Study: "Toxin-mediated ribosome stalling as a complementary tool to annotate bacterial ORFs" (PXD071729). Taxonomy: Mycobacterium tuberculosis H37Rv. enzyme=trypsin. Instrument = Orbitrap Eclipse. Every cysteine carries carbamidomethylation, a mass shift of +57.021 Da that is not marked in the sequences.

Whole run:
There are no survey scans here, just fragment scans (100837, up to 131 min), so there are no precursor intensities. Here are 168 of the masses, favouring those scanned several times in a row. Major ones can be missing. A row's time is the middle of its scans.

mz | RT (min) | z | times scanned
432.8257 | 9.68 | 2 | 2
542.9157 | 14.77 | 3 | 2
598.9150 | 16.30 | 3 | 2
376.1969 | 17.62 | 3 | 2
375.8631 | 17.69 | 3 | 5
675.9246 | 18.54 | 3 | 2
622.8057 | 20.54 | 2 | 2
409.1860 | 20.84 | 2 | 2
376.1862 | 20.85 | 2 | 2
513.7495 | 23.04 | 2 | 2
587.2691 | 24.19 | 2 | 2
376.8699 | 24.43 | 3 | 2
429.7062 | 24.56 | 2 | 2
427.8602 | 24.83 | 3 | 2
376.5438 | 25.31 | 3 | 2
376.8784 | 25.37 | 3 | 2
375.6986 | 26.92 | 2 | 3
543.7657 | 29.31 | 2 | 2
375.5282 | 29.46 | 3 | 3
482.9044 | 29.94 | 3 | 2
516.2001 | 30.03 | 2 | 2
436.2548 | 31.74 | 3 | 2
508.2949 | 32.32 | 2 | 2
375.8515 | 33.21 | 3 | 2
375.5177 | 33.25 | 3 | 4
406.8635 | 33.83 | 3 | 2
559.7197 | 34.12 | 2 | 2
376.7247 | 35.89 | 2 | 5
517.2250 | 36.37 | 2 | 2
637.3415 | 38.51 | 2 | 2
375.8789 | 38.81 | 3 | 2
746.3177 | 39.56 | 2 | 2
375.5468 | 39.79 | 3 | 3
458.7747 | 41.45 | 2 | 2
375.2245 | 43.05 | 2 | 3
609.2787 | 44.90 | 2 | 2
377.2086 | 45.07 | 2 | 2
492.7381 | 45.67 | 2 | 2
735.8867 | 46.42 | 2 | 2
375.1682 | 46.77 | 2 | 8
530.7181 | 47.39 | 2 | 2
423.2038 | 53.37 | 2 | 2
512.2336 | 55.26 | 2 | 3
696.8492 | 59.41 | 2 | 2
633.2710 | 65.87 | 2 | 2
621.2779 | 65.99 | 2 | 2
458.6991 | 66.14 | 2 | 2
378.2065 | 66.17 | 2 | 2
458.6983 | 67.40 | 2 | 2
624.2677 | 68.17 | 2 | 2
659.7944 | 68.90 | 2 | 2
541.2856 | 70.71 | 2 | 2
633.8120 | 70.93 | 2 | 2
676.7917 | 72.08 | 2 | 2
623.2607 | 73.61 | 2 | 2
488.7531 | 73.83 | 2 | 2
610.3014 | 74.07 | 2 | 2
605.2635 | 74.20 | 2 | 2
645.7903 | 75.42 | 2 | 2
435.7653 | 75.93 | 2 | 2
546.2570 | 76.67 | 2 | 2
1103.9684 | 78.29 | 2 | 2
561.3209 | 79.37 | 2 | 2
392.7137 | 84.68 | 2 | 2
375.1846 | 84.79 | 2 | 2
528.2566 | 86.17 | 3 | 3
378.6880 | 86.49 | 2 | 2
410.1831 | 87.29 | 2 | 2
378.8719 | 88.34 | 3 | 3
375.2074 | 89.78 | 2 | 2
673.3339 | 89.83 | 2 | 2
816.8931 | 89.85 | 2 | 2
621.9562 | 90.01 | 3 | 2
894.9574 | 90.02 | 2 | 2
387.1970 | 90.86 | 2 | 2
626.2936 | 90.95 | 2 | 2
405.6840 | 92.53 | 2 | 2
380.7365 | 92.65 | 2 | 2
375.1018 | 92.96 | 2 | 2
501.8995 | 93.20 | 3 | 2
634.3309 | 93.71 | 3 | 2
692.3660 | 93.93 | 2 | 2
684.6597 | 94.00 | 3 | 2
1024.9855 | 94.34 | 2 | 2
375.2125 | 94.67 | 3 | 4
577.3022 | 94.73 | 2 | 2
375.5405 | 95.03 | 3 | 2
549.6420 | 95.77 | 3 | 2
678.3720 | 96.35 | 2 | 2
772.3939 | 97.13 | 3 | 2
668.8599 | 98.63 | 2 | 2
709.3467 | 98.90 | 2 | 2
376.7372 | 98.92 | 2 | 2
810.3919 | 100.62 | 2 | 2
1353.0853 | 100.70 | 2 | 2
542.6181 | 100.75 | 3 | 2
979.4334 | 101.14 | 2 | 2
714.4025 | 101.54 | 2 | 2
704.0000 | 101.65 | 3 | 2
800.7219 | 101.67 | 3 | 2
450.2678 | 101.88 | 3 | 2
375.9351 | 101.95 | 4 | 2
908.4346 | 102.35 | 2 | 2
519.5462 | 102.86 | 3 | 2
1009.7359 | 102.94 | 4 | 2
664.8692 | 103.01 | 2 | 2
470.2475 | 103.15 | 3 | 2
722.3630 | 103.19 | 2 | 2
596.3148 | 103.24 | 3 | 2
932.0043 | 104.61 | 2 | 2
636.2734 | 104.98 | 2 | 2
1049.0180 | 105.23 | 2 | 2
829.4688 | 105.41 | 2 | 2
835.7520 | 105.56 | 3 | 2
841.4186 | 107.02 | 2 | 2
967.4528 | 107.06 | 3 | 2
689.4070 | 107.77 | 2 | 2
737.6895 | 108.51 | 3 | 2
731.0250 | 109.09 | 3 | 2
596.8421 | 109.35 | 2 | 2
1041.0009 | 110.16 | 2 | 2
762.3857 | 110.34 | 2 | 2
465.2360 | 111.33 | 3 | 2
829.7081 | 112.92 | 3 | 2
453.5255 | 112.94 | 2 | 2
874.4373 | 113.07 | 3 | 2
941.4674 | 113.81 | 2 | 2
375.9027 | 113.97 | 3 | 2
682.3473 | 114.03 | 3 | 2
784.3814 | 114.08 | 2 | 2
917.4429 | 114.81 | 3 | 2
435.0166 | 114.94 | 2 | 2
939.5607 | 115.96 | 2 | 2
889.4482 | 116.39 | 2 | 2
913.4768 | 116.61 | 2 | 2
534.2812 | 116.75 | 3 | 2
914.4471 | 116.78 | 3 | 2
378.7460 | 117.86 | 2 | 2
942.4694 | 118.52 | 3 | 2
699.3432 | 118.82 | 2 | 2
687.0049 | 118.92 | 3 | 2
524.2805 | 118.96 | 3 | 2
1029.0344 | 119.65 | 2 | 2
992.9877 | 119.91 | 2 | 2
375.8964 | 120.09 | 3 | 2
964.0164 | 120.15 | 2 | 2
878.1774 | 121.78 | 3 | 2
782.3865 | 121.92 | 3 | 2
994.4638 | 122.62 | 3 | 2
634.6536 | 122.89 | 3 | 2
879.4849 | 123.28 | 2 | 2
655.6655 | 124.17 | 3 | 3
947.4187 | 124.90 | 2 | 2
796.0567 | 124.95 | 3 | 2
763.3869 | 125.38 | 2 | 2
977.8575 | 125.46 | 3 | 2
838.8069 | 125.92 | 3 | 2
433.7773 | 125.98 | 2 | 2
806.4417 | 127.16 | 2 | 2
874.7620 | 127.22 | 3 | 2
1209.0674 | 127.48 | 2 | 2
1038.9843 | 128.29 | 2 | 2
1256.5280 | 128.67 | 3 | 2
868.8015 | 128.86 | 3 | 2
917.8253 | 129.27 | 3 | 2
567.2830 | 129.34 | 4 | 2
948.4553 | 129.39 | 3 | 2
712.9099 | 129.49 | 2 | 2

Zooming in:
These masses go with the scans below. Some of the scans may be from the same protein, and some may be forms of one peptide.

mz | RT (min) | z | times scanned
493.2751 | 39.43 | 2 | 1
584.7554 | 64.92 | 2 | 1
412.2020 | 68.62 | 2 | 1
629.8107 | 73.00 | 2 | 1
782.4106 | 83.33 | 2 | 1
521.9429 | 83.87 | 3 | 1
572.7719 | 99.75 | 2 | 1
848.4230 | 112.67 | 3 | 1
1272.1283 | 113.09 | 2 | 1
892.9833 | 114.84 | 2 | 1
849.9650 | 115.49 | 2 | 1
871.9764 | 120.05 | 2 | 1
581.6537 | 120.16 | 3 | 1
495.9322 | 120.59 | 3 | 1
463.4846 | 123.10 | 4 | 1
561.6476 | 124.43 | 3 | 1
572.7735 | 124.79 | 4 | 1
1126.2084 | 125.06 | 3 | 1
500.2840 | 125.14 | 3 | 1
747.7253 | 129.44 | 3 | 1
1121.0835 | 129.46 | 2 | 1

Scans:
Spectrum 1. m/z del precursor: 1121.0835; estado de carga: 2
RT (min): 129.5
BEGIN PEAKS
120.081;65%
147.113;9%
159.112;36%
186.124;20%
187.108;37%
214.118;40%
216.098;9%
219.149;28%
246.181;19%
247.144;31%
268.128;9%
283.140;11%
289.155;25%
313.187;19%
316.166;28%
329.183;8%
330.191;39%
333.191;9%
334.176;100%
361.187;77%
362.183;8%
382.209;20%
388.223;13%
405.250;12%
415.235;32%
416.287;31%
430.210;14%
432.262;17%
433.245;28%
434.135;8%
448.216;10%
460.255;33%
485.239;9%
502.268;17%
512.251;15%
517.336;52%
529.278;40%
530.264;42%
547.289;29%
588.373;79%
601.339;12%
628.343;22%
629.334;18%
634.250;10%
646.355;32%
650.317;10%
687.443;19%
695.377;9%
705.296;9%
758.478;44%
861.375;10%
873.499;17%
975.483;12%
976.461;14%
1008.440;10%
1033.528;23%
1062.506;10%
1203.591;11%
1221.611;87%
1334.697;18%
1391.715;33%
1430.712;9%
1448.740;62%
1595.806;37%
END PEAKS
Hits:
1) SVFVNVFGGITSCDAVATGIVK 0.99
Peak identities:
  120.081 imm. F
  147.113 y1
  159.112 a2
  186.124 int(VN-CO)
  187.108 b2
  214.118 int(VN)
  219.149 int(VF-CO)
  246.181 y2
  247.144 int(VF)
  313.187 int(VNV)
  316.166 b3-H2O
  329.183 int(GGIT)
  334.176 b3
  361.187 int(FVN)
  405.250 a4
  415.235 b4-H2O
  416.287 y4
  433.245 b4
  434.135 int(SCDA)
  460.255 int(VFVN)
  517.336 y5
  529.278 b5-H2O
  530.264 b5-NH3
  547.289 b5
  588.373 y6
  628.343 b6-H2O
  629.334 b6-NH3
  646.355 b6
  687.443 y7
  758.478 y8
  873.499 y9
  1033.528 y10
  1203.591 y12-H2O
  1221.611 y12
  1334.697 y13
  1391.715 y14
  1448.740 y15
  1595.806 y16

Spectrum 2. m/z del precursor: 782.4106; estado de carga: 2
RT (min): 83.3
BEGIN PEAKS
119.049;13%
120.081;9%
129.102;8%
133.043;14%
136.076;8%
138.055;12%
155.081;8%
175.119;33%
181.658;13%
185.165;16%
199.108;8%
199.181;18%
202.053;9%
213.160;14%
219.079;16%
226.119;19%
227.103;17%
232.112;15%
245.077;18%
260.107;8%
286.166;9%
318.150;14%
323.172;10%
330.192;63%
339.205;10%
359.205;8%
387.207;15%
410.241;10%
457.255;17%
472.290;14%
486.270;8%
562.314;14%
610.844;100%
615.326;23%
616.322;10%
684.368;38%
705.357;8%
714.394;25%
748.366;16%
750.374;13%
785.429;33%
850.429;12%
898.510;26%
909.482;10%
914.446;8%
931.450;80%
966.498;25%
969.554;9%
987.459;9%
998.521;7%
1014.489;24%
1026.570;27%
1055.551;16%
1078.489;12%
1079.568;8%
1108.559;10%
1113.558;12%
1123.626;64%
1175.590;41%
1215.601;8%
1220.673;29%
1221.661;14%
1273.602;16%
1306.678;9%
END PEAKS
Hits:
1) EDVPPGALAVSAGPQR 0.99
Peak identities:
  175.119 y1
  226.119 int(PGA)
  245.077 b2
  323.172 int(PPGA)
  339.205 int(PGAL)
  410.241 int(PGALA)
  457.255 y4
  562.314 y12++
  610.844 y13++
  615.326 y6
  714.394 y7
  785.429 y8
  850.429 b9
  898.510 y9
  969.554 y10
  1026.570 y11
  1123.626 y12
  1220.673 y13

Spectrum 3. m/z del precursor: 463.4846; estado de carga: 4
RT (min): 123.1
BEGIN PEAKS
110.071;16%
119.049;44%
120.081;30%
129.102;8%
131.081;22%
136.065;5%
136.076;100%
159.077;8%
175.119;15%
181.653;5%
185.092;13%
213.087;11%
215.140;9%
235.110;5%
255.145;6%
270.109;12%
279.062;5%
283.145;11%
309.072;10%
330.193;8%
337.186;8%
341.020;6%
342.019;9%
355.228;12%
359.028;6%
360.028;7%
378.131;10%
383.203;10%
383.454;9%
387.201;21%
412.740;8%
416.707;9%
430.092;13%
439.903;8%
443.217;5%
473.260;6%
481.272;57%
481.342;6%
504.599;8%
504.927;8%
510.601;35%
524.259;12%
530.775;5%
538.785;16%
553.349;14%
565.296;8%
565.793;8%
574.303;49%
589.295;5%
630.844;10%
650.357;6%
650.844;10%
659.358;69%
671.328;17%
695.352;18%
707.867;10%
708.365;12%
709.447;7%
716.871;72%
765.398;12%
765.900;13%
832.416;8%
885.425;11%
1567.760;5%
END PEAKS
Hits:
1) SAYPDGIADHDRPLAPR 0.99
Peak identities:
  110.071 imm. H
  131.081 a2
  136.076 imm. Y
  159.077 b2
  175.119 y1
  185.092 int(PD-CO)
  213.087 int(PD)
  235.110 int(AY)
  255.145 y2-NH3
  270.109 int(PDG)
  355.228 y6++
  383.203 y10+++
  412.740 y7++
  439.903 y12+++
  481.272 y8++
  510.601 y14+++
  538.785 y9++
  553.349 y5
  565.296 y10-H2O++
  565.793 y10-NH3++
  574.303 y10++
  630.844 y11++
  650.357 y12-H2O++
  650.844 y12-NH3++
  659.358 y12++
  707.867 y13-H2O++
  708.365 y13-NH3++
  709.447 y6
  716.871 y13++
  765.398 y14++
  765.900 y14++ M+1

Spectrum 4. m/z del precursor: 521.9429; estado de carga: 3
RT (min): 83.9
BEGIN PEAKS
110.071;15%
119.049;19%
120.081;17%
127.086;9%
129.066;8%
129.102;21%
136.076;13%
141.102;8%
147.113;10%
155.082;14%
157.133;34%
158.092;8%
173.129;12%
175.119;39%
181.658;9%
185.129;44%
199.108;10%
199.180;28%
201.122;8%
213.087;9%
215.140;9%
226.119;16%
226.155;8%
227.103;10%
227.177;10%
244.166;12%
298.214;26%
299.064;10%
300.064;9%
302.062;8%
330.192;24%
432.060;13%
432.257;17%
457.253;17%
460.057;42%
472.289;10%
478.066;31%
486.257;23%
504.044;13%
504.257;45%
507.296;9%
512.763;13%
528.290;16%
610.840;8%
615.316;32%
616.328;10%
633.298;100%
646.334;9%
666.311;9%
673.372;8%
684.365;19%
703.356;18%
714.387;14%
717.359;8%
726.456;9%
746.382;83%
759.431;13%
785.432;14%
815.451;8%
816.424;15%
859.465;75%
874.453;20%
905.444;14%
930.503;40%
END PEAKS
The same neutral mass as scan 2, in a different charge state. Recurring here: that scan's y1, y4, y6, y7, y8 and y13++.
Hits:
1) EDVPPGALAVSAGPQR 0.90
Peak identities:
  158.092 y1-NH3
  175.119 y1
  457.253 y4
  528.290 y5
  610.840 y13++
  615.316 y6
  666.311 b7
  714.387 y7
  785.432 y8
Probably mixed in: IALIESQGGR/2 at m/z 522.30, with b2 185.129, b3 298.214, y6 633.298, y7 746.382, y8 859.465, y9 930.503

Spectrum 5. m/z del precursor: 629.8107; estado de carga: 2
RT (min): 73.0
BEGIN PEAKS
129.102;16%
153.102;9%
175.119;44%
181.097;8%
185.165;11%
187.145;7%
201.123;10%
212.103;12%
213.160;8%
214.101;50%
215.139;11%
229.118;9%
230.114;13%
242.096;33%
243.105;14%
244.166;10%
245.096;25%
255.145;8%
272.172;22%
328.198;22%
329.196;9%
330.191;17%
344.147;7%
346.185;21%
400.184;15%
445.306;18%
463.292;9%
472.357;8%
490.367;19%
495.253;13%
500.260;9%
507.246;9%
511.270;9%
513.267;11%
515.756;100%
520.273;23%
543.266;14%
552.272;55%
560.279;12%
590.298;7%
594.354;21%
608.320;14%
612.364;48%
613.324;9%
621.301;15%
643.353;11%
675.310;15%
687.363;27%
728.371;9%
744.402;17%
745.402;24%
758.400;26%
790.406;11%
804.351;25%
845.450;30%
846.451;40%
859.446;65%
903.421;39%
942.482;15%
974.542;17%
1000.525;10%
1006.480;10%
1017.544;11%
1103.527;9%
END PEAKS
Hits:
1) LDGNNVEEGRR 0.90
Peak identities:
  175.119 y1
  201.123 a2
  229.118 b2
  400.184 b4
  500.260 y4-NH3
  507.246 y9-NH3++
  515.756 y9++
  621.301 prec-NH3++
  728.371 y6-NH3
  745.402 y6
  859.446 y7

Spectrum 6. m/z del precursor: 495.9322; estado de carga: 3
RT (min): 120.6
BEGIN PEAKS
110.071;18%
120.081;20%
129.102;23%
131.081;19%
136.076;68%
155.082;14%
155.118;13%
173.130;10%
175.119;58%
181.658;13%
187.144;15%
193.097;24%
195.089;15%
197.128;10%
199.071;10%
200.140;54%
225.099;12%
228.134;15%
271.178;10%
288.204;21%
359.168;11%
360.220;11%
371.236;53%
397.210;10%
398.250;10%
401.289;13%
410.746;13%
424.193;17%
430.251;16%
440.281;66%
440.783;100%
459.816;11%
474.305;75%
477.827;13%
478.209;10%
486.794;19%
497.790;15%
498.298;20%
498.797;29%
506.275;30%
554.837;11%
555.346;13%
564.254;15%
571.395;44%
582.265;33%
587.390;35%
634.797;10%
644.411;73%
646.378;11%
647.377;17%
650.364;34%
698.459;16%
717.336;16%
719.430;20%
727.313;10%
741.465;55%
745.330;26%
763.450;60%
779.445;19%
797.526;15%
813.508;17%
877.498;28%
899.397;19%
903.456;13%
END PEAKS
Hits:
1) SAAGHSAYPGLSVLR 0.99
Peak identities:
  110.071 imm. H
  131.081 a2
  136.076 imm. Y
  175.119 y1
  271.178 y2-NH3
  288.204 y2
  371.236 y7++
  424.193 b5
  474.305 y4
  564.254 b7-H2O
  582.265 b7
  587.390 y5
  644.411 y6
  717.336 a8
  727.313 b8-H2O
  741.465 y7
  745.330 b8
  899.397 b10

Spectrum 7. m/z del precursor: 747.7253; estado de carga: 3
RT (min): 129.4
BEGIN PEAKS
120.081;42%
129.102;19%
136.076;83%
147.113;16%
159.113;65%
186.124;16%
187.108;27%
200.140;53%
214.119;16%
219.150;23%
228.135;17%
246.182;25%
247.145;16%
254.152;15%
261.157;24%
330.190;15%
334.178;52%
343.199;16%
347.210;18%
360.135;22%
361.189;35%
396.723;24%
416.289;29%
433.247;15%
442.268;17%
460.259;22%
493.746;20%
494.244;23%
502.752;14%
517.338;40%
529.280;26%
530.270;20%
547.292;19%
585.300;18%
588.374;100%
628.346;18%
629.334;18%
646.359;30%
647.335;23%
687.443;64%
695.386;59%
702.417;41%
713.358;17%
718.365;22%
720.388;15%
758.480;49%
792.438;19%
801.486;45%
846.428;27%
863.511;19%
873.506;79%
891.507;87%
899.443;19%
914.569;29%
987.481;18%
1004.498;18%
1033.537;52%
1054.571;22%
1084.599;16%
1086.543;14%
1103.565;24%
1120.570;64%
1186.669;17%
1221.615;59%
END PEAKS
Same neutral mass as scan 1, in a different charge state and at about the same time. The peaks in common include scan 1's y4, y5, y6, y7, y8, y9, y10 and y12.
Hits:
1) SVFVNVFGGITSCDAVATGIVK 0.99
Peak identities:
  120.081 imm. F
  129.102 y1-H2O
  147.113 y1
  159.113 a2
  186.124 int(VN-CO)
  187.108 b2
  214.119 int(VN)
  219.150 int(VF-CO)
  228.135 int(GGI)
  246.182 y2
  247.145 int(VF)
  334.178 b3
  343.199 int(AVAT)
  361.189 int(FVN)
  416.289 y4
  433.247 b4
  460.259 int(VFVN)
  517.338 y5
  529.280 b5-H2O
  547.292 b5
  588.374 y6
  628.346 b6-H2O
  629.334 b6-NH3
  646.359 b6
  687.443 y7
  758.480 y8
  873.506 y9
  1033.537 y10
  1120.570 y11
  1221.615 y12

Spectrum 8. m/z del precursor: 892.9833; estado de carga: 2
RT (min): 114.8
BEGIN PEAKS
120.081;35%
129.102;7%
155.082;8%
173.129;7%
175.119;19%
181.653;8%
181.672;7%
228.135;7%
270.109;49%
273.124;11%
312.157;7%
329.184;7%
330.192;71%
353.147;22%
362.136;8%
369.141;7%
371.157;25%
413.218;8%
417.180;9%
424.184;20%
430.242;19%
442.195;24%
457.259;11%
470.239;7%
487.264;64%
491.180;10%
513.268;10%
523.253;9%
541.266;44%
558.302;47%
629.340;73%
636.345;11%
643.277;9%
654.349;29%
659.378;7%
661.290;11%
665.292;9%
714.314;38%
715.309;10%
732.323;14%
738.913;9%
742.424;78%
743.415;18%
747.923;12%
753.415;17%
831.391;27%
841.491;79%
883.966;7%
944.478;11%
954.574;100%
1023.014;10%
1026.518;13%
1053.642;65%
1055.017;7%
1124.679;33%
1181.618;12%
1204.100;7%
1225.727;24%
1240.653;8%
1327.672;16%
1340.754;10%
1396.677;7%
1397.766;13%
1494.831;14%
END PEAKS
Hits:
1) [Acetyl]-TFPGDTAVLVLAAGPGTR 0.99
Peak identities:
  120.081 imm. F
  155.082 int(PG)
  175.119 y1
  270.109 int(PGD)
  273.124 b2-H2O
  371.157 int(PGDT)
  413.218 y4-NH3
  417.180 int(FPGD)
  430.242 y4
  442.195 int(PGDTA)
  470.239 y5-NH3
  487.264 y5
  541.266 int(PGDTAV)
  558.302 y6
  629.340 y7
  643.277 b6-H2O
  661.290 b6
  714.314 b7-H2O
  732.323 b7
  738.913 y16-H2O++
  742.424 y8
  747.923 y16++
  831.391 b8
  841.491 y9
  944.478 b9
  954.574 y10
  1053.642 y11
  1124.679 y12
  1225.727 y13
  1340.754 y14
  1397.766 y15
  1494.831 y16

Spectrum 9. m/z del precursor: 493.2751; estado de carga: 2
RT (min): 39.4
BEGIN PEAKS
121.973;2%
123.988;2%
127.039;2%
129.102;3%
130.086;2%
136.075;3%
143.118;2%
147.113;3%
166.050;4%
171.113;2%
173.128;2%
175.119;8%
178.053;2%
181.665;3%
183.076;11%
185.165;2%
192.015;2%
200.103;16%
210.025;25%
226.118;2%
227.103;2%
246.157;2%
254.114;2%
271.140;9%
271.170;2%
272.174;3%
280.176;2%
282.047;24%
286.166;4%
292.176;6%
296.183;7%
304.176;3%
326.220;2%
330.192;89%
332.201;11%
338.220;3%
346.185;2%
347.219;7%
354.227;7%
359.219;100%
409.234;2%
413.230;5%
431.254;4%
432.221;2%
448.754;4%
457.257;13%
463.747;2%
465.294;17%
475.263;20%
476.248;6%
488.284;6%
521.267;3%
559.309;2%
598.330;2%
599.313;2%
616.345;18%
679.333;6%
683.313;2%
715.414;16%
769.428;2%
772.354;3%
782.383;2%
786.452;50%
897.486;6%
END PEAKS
Hits:
1) AQAVQEALR 0.99
Peak identities:
  175.119 y1
  183.076 b2-NH3
  200.103 b2
  254.114 b3-NH3
  271.140 b3
  448.754 y8-H2O++
  488.284 y4
  598.330 y5-H2O
  599.313 y5-NH3
  616.345 y5
  715.414 y6
  769.428 y7-NH3
  786.452 y7
  897.486 y8-NH3

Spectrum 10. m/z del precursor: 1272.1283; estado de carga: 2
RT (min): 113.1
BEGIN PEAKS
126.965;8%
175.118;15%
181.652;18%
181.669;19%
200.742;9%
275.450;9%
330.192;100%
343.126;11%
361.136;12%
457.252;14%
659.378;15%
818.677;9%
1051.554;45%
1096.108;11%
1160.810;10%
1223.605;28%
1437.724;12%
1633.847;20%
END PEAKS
Hits:
1) TGSDTMFVAPVTIGDGAYTGAGTVVR 0.90
Peak identities:
  175.118 y1
  343.126 b4-H2O
  361.136 b4
  659.378 y7
  1051.554 y11
  1223.605 y13
  1437.724 y15
  1633.847 y17

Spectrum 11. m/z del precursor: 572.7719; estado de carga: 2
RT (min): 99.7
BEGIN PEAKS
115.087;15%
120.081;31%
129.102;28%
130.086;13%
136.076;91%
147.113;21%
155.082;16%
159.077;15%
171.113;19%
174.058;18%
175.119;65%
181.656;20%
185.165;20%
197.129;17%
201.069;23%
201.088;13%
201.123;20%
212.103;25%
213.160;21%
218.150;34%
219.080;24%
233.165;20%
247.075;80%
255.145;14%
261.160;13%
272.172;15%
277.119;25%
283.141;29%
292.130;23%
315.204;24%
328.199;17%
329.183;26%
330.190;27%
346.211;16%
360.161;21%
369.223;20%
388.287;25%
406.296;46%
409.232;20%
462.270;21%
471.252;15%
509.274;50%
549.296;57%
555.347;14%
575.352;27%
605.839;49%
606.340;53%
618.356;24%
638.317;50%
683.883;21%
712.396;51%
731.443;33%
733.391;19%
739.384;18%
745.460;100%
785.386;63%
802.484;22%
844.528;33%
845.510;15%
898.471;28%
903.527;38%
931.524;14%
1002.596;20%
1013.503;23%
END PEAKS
Hits:
1) MDLFEYQAK 0.99
Peak identities:
  120.081 imm. F
  129.102 y1-H2O
  130.086 y1-NH3
  136.076 imm. Y
  147.113 y1
  201.123 y2-NH3
  218.150 y2
  219.080 a2
  247.075 b2
  328.199 y3-H2O
  329.183 y3-NH3
  346.211 y3
  360.161 b3
  509.274 y4
  638.317 y5
  785.386 y6
  898.471 y7
  1013.503 y8
Probably mixed in: AASAVGLLSVTR/2 at m/z 572.84, with y1 175.119, y4 462.270, y5 575.352, y7 745.460, y8 844.528, y10 1002.596

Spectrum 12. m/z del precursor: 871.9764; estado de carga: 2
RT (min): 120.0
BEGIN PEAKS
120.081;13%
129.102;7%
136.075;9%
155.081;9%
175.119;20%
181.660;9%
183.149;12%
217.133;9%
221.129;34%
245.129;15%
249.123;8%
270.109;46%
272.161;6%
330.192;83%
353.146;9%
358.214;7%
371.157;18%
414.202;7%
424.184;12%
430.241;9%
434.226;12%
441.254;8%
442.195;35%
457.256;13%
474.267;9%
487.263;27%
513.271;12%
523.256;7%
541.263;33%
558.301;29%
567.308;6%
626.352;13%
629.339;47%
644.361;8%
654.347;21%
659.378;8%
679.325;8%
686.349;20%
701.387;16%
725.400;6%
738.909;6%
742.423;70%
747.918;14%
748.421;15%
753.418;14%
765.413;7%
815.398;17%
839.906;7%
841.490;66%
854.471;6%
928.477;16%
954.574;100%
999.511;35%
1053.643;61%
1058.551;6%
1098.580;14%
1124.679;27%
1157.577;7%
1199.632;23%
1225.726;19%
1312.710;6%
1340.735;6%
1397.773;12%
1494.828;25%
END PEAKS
Against scan 8, the neutral mass is about 42.01 Da lighter. The peaks in common include that scan's y9, y10, y11, y12, y13, y15, y16 and y16++.
Hits:
1) TFPGDTAVLVLAAGPGTR 0.99
Peak identities:
  120.081 imm. F
  155.081 int(PG)
  175.119 y1
  217.133 int(FP-CO)
  221.129 a2
  245.129 int(FP)
  249.123 b2
  270.109 int(PGD)
  272.161 int(TAV)
  371.157 int(PGDT)
  430.241 y4
  442.195 int(PGDTA)
  487.263 y5
  541.263 int(PGDTAV)
  558.301 y6
  629.339 y7
  725.400 y8-NH3
  738.909 y16-H2O++
  742.423 y8
  747.918 y16++
  748.421 y16++ M+1
  841.490 y9
  954.574 y10
  1053.643 y11
  1124.679 y12
  1225.726 y13
  1397.773 y15
  1494.828 y16

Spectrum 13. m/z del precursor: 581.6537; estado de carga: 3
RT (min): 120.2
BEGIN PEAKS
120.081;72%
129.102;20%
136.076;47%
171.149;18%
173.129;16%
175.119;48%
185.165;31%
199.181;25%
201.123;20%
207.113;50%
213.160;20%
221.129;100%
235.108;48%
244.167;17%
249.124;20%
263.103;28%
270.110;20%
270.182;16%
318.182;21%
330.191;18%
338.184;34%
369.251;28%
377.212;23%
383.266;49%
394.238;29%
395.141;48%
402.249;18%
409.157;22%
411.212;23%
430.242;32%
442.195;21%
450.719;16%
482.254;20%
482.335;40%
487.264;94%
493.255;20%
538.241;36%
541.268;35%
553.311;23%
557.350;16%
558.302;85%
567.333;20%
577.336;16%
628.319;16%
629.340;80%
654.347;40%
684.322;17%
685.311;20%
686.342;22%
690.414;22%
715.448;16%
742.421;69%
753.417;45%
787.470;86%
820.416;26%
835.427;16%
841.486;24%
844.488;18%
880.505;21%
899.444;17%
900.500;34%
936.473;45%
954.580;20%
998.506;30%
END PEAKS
Same neutral mass as scan 12, in a different charge state and at about the same time. Recurring here: scan 12's y1, y4, y5, y6, y7, y8, y9 and y10.
Hits:
1) TFPGDTAVLVLAAGPGTR 0.99
Peak identities:
  120.081 imm. F
  175.119 y1
  207.113 y4-NH3++
  221.129 a2
  249.124 b2
  270.110 int(PGD)
  318.182 a3
  383.266 int(AVLV)
  430.242 y4
  442.195 int(PGDTA)
  487.264 y5
  541.268 int(PGDTAV)
  558.302 y6
  629.340 y7
  742.421 y8
  841.486 y9
  954.580 y10

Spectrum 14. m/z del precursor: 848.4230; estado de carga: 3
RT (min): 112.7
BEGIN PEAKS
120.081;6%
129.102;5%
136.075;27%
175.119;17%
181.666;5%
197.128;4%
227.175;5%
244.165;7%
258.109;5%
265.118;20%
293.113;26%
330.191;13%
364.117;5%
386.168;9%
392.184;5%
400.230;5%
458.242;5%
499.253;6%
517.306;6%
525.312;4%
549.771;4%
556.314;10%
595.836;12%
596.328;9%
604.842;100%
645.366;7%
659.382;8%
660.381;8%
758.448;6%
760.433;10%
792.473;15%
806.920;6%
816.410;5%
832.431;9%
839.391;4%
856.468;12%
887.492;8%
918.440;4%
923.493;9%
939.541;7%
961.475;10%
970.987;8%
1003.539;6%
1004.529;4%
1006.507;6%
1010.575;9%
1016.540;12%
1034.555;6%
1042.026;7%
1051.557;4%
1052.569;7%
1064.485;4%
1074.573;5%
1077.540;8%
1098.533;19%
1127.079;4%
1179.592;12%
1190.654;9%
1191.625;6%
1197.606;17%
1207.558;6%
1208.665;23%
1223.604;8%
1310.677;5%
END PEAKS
Same neutral mass as scan 10, in a different charge state and at about the same time. Shared peaks include scan 10's y1, y7, y11 and y13.
Hits:
1) TGSDTMFVAPVTIGDGAYTGAGTVVR 0.90
Peak identities:
  120.081 imm. F
  136.075 imm. Y
  175.119 y1
  330.191 y7++
  659.382 y7
  760.433 y8
  923.493 y9
  1051.557 y11
  1207.558 b12
  1223.604 y13

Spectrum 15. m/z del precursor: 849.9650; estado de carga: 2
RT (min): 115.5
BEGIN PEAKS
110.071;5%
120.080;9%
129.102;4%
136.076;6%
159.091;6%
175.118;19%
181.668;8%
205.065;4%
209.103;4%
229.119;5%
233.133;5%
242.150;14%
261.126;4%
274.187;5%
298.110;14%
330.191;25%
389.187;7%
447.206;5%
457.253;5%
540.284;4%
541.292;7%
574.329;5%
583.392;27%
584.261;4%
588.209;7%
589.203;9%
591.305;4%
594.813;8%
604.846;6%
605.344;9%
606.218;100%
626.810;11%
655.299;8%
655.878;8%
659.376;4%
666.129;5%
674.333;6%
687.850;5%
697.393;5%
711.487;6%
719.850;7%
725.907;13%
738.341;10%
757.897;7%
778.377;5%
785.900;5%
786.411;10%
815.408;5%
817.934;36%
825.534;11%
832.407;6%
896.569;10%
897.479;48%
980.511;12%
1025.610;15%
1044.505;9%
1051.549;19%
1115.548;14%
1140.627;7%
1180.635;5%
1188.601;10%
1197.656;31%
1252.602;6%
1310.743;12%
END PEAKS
Hits:
1) ALGM[Oxidation]LGDEANKPLVVR 0.99
Peak identities:
  175.118 y1
  242.150 b3
  274.187 y2
  389.187 b4
  583.392 y5
  655.878 y12++
  711.487 y6
  725.907 y14-CH4SO++
  757.897 y14++
  825.534 y7
  896.569 y8
  1025.610 y9
  1140.627 y10
  1180.635 y11-NH3
  1197.656 y11
  1310.743 y12
Probably mixed in: M[Oxidation]LWHAM[Oxidation]PPELNTAR/2 at m/z 849.91, with b2 261.126, b3 447.206, y5 574.329, b4 584.261, b5 655.299, y8 897.479, y10 1115.548, y11 1252.602

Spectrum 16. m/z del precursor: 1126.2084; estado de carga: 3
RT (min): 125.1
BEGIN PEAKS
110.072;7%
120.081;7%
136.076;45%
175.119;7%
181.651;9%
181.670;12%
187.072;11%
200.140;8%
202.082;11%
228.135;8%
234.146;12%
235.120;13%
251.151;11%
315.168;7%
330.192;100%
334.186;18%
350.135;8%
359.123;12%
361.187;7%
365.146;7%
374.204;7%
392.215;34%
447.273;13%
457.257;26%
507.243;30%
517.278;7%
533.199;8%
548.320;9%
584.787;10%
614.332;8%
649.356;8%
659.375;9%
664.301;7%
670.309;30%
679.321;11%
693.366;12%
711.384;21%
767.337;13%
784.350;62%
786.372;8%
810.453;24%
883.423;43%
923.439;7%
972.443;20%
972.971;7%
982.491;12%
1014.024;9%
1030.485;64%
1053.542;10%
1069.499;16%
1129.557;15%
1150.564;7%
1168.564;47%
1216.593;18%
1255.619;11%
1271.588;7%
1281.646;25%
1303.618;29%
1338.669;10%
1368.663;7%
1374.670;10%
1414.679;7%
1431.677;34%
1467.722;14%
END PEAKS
Hits:
1) VPHLTYVGDADIGEYSNIGASSVFVNYDGTSK picked at isotope +1 0.99
Peak identities:
  110.072 imm. H
  120.081 imm. F
  136.076 imm. Y
  187.072 int(DA)
  200.140 int(NI-CO)
  202.082 int(SN)
  228.135 int(NI)
  234.146 y2
  235.120 int(PH)
  251.151 int(HL)
  315.168 int(SNI)
  334.186 b3
  350.135 int(GEY)
  359.123 int(GDAD)
  361.187 int(FVN)
  365.146 int(YSN)
  374.204 y4-H2O
  392.215 y4
  447.273 b4
  507.243 y5
  548.320 b5
  584.787 b11++
  670.309 y6
  679.321 y13-NH3++
  693.366 b6-H2O
  711.384 b6
  784.350 y7
  810.453 b7
  883.423 y8
  972.971 b18++
  982.491 b9
  1030.485 y9
  1053.542 b10
  1129.557 y10
  1150.564 b11-H2O
  1168.564 b11
  1216.593 y11
  1281.646 b12
  1303.618 y12
  1338.669 b13
  1374.670 y13
  1431.677 y14
  1467.722 b14

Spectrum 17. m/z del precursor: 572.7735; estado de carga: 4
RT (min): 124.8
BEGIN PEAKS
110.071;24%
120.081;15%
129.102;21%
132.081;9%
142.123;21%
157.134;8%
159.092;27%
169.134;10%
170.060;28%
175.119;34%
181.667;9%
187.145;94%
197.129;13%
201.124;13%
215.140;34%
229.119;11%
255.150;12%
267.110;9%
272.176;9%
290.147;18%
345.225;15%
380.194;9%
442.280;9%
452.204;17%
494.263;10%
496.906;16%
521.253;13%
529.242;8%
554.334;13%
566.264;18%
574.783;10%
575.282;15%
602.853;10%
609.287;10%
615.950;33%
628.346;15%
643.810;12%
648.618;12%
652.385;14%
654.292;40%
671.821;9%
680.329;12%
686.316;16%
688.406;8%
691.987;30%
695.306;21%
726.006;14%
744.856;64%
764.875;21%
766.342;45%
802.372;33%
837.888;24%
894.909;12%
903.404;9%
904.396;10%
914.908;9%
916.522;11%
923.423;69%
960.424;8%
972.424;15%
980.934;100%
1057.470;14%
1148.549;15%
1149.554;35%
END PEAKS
Hits:
1) ITLDGNADFRQPGHAEFEDR 0.99
Peak identities:
  110.071 imm. H
  120.081 imm. F
  175.119 y1
  187.145 a2
  197.129 b2-H2O
  201.124 int(LD-CO)
  215.140 b2
  229.119 int(LD)
  290.147 y2
  452.204 y7++
  496.906 y12+++
  529.242 y9++
  566.264 y4
  615.950 y16+++
  654.292 y17+++
  691.987 y18+++
  695.306 y5
  744.856 y12++
  766.342 y6
  802.372 y13++
  837.888 y14++
  894.909 y15++
  903.404 y7
  914.908 y16-NH3++
  923.423 y16++
  960.424 y8
  972.424 y17-NH3++
  980.934 y17++
  1057.470 y9
Probably mixed in: WLEHPEELADEFAK/3 at m/z 571.94, with y4 494.263, y5 609.287, y6 680.329, y10 1148.549

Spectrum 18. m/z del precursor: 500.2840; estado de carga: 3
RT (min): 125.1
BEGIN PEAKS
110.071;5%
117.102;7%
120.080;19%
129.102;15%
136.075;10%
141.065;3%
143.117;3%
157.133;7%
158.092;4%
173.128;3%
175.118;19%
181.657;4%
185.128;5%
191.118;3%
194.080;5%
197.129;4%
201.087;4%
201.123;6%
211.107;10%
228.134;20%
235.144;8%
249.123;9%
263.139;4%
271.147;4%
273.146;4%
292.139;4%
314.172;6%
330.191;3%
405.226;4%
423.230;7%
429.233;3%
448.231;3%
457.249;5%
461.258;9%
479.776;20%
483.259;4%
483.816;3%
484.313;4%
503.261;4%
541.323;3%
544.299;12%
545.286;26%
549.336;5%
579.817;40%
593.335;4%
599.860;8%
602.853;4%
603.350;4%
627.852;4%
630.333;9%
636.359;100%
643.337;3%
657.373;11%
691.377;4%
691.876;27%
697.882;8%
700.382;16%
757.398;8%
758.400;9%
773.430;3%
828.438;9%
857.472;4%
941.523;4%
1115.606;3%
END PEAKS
Hits:
1) VQLAELASELNRR 0.99
Peak identities:
  157.133 int(LA-CO)
  158.092 y1-NH3
  175.118 y1
  185.128 int(LA)
  201.087 int(AE)
  211.107 b2-NH3
  228.134 b2
  314.172 int(LAE)
  423.230 y7++
  479.776 y8++
  541.323 y4-NH3
  544.299 y9++
  579.817 y10++
  627.852 y11-NH3++
  636.359 y11++
  691.377 y12-H2O++
  691.876 y12-NH3++
  700.382 y12++
  757.398 y6-NH3
  828.438 y7-NH3
  941.523 y8-NH3

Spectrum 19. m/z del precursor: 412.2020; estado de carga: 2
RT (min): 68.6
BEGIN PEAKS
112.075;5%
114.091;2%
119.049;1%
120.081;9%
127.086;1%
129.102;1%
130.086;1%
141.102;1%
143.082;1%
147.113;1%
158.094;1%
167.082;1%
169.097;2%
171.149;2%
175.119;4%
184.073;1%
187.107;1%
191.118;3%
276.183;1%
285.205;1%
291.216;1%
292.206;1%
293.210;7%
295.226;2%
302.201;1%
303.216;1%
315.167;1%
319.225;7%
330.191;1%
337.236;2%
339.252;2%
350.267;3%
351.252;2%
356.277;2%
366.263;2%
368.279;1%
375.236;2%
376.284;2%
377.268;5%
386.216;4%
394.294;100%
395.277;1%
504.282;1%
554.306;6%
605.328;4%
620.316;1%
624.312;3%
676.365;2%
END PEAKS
Hits:
1) M[Oxidation]TAESIR 0.60
2) other 0.40
Peak identities:
  158.094 y1-NH3
  175.119 y1
  375.236 y3
  504.282 y4
  676.365 y6

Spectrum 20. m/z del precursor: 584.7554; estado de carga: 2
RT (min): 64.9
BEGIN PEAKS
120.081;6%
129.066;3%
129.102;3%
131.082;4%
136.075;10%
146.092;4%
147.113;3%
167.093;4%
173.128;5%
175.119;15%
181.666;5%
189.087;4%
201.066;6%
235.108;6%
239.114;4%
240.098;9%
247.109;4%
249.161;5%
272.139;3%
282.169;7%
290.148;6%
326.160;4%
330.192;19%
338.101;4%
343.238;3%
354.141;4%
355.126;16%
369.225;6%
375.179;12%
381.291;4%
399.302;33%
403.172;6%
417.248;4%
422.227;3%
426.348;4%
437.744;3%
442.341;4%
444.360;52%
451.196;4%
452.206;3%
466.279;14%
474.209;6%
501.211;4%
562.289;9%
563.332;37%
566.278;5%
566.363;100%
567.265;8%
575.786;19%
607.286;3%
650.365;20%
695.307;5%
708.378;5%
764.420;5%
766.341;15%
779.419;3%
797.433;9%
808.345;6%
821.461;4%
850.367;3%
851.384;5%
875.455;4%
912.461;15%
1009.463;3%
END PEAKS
Compared with scan 17, the neutral mass is about 1119.57 Da lighter. The peaks in common include that scan's y1, y2, y5, y6 and y7++.
Hits:
1) [Gln->pyro-Glu]-QPGHAEFEDR 0.90
Peak identities:
  120.081 imm. F
  175.119 y1
  272.139 y2-H2O
  290.148 y2
  375.179 a4
  403.172 b4
  452.206 y7++
  474.209 b5
  695.307 y5
  766.341 y6
Probably mixed in: QQDFSPPPPR/2 at m/z 584.79, with y3 369.225, y4 466.279, y5 563.332, y6 650.365, y7 797.433, y8 912.461

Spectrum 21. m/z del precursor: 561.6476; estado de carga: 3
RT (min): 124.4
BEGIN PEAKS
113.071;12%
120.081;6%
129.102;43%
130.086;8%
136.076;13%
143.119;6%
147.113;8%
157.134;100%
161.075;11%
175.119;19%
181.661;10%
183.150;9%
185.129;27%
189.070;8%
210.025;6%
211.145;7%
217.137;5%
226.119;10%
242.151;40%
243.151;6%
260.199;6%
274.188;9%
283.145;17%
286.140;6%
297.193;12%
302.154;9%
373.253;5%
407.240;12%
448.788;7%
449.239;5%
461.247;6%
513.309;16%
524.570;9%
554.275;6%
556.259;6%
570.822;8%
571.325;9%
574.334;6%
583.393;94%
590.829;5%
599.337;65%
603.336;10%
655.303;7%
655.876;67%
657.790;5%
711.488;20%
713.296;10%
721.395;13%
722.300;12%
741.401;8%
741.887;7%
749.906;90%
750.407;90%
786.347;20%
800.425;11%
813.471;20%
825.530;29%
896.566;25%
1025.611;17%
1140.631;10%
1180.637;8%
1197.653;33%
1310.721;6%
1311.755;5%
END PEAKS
Relative to scan 15, this peptide measures about 15.99 Da lighter. Recurring here: that scan's y5, y6, y7, y8, y9, y10, y11 and y12++. Moved by the same mass, divided by the ion's charge: that scan's y14++ to 749.906.
Hits:
1) ALGMLGDEANKPLVVR 0.99
Peak identities:
  157.134 a2
  161.075 int(GM-CO)
  175.119 y1
  183.150 int(PL-CO)
  185.129 b2
  189.070 int(GM)
  211.145 int(PL)
  242.151 b3
  274.188 y2
  286.140 int(LGD)
  302.154 int(LGM)
  373.253 y3
  448.788 y8++
  513.309 y9++
  570.822 y10++
  571.325 y10++ M+1
  583.393 y5
  599.337 y11++
  655.876 y12++
  711.488 y6
  721.395 y13++
  749.906 y14++
  750.407 y14++ M+1
  825.530 y7
  896.566 y8
  1025.611 y9
  1140.631 y10
  1180.637 y11-NH3
  1197.653 y11
Probably mixed in: M[Oxidation]LWHAMPPELNTAR/3 at m/z 561.61, with y4 461.247, y5 574.334, b5 655.303, b6 786.347, y7 800.425

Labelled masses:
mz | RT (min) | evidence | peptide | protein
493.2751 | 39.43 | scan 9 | AQAVQEALR | mbtB
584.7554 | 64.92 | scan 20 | [Gln->pyro-Glu]-QPGHAEFEDR | sucC
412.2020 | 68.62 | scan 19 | M[Oxidation]TAESIR (uncertain) | a variant or close relative of mbtB, if the peptide is right
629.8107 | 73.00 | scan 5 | LDGNNVEEGRR | sucC
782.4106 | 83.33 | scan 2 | EDVPPGALAVSAGPQR | glmU
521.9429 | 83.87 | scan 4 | EDVPPGALAVSAGPQR | glmU
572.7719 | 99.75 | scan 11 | MDLFEYQAK | sucC
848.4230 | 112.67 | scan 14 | TGSDTMFVAPVTIGDGAYTGAGTVVR | glmU
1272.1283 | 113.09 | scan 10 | TGSDTMFVAPVTIGDGAYTGAGTVVR | glmU
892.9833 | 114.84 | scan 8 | [Acetyl]-TFPGDTAVLVLAAGPGTR | glmU
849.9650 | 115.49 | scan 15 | ALGM[Oxidation]LGDEANKPLVVR | sucC
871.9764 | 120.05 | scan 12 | TFPGDTAVLVLAAGPGTR | glmU
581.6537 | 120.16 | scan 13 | TFPGDTAVLVLAAGPGTR | glmU
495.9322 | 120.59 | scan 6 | SAAGHSAYPGLSVLR | mbtB
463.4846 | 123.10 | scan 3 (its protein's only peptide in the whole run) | SAYPDGIADHDRPLAPR | Rv1276c (rests on one peptide)
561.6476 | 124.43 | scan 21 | ALGMLGDEANKPLVVR | sucC
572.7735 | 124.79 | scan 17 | ITLDGNADFRQPGHAEFEDR | sucC
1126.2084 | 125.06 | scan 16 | VPHLTYVGDADIGEYSNIGASSVFVNYDGTSK picked at isotope +1 | glmU
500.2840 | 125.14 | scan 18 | VQLAELASELNRR | glmU
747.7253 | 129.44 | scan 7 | SVFVNVFGGITSCDAVATGIVK | sucC
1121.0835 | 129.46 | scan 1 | SVFVNVFGGITSCDAVATGIVK | sucC

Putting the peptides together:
- Scans 1, 5, 7, 11, 15, 17, 20 and 21: 6 peptides of Succinate--CoA ligase [ADP-forming] subunit beta (sucC, P9WGC5). These scans cover residues 1-9, 208-227 and 310-358 of its 387 residues.
- Scans 2, 4, 8, 10, 12, 13, 14, 16 and 18: 5 peptides of Bifunctional protein GlmU (glmU, P9WMN3). These scans cover residues 2-19, 242-254, 372-403 and 414-455 of its 495 residues.
- Scans 6 and 9: 2 peptides of Phenyloxazoline synthase MbtB (mbtB, P9WQ63). These scans cover residues 403-426 of its 1414 residues. Scan 19 may belong here too.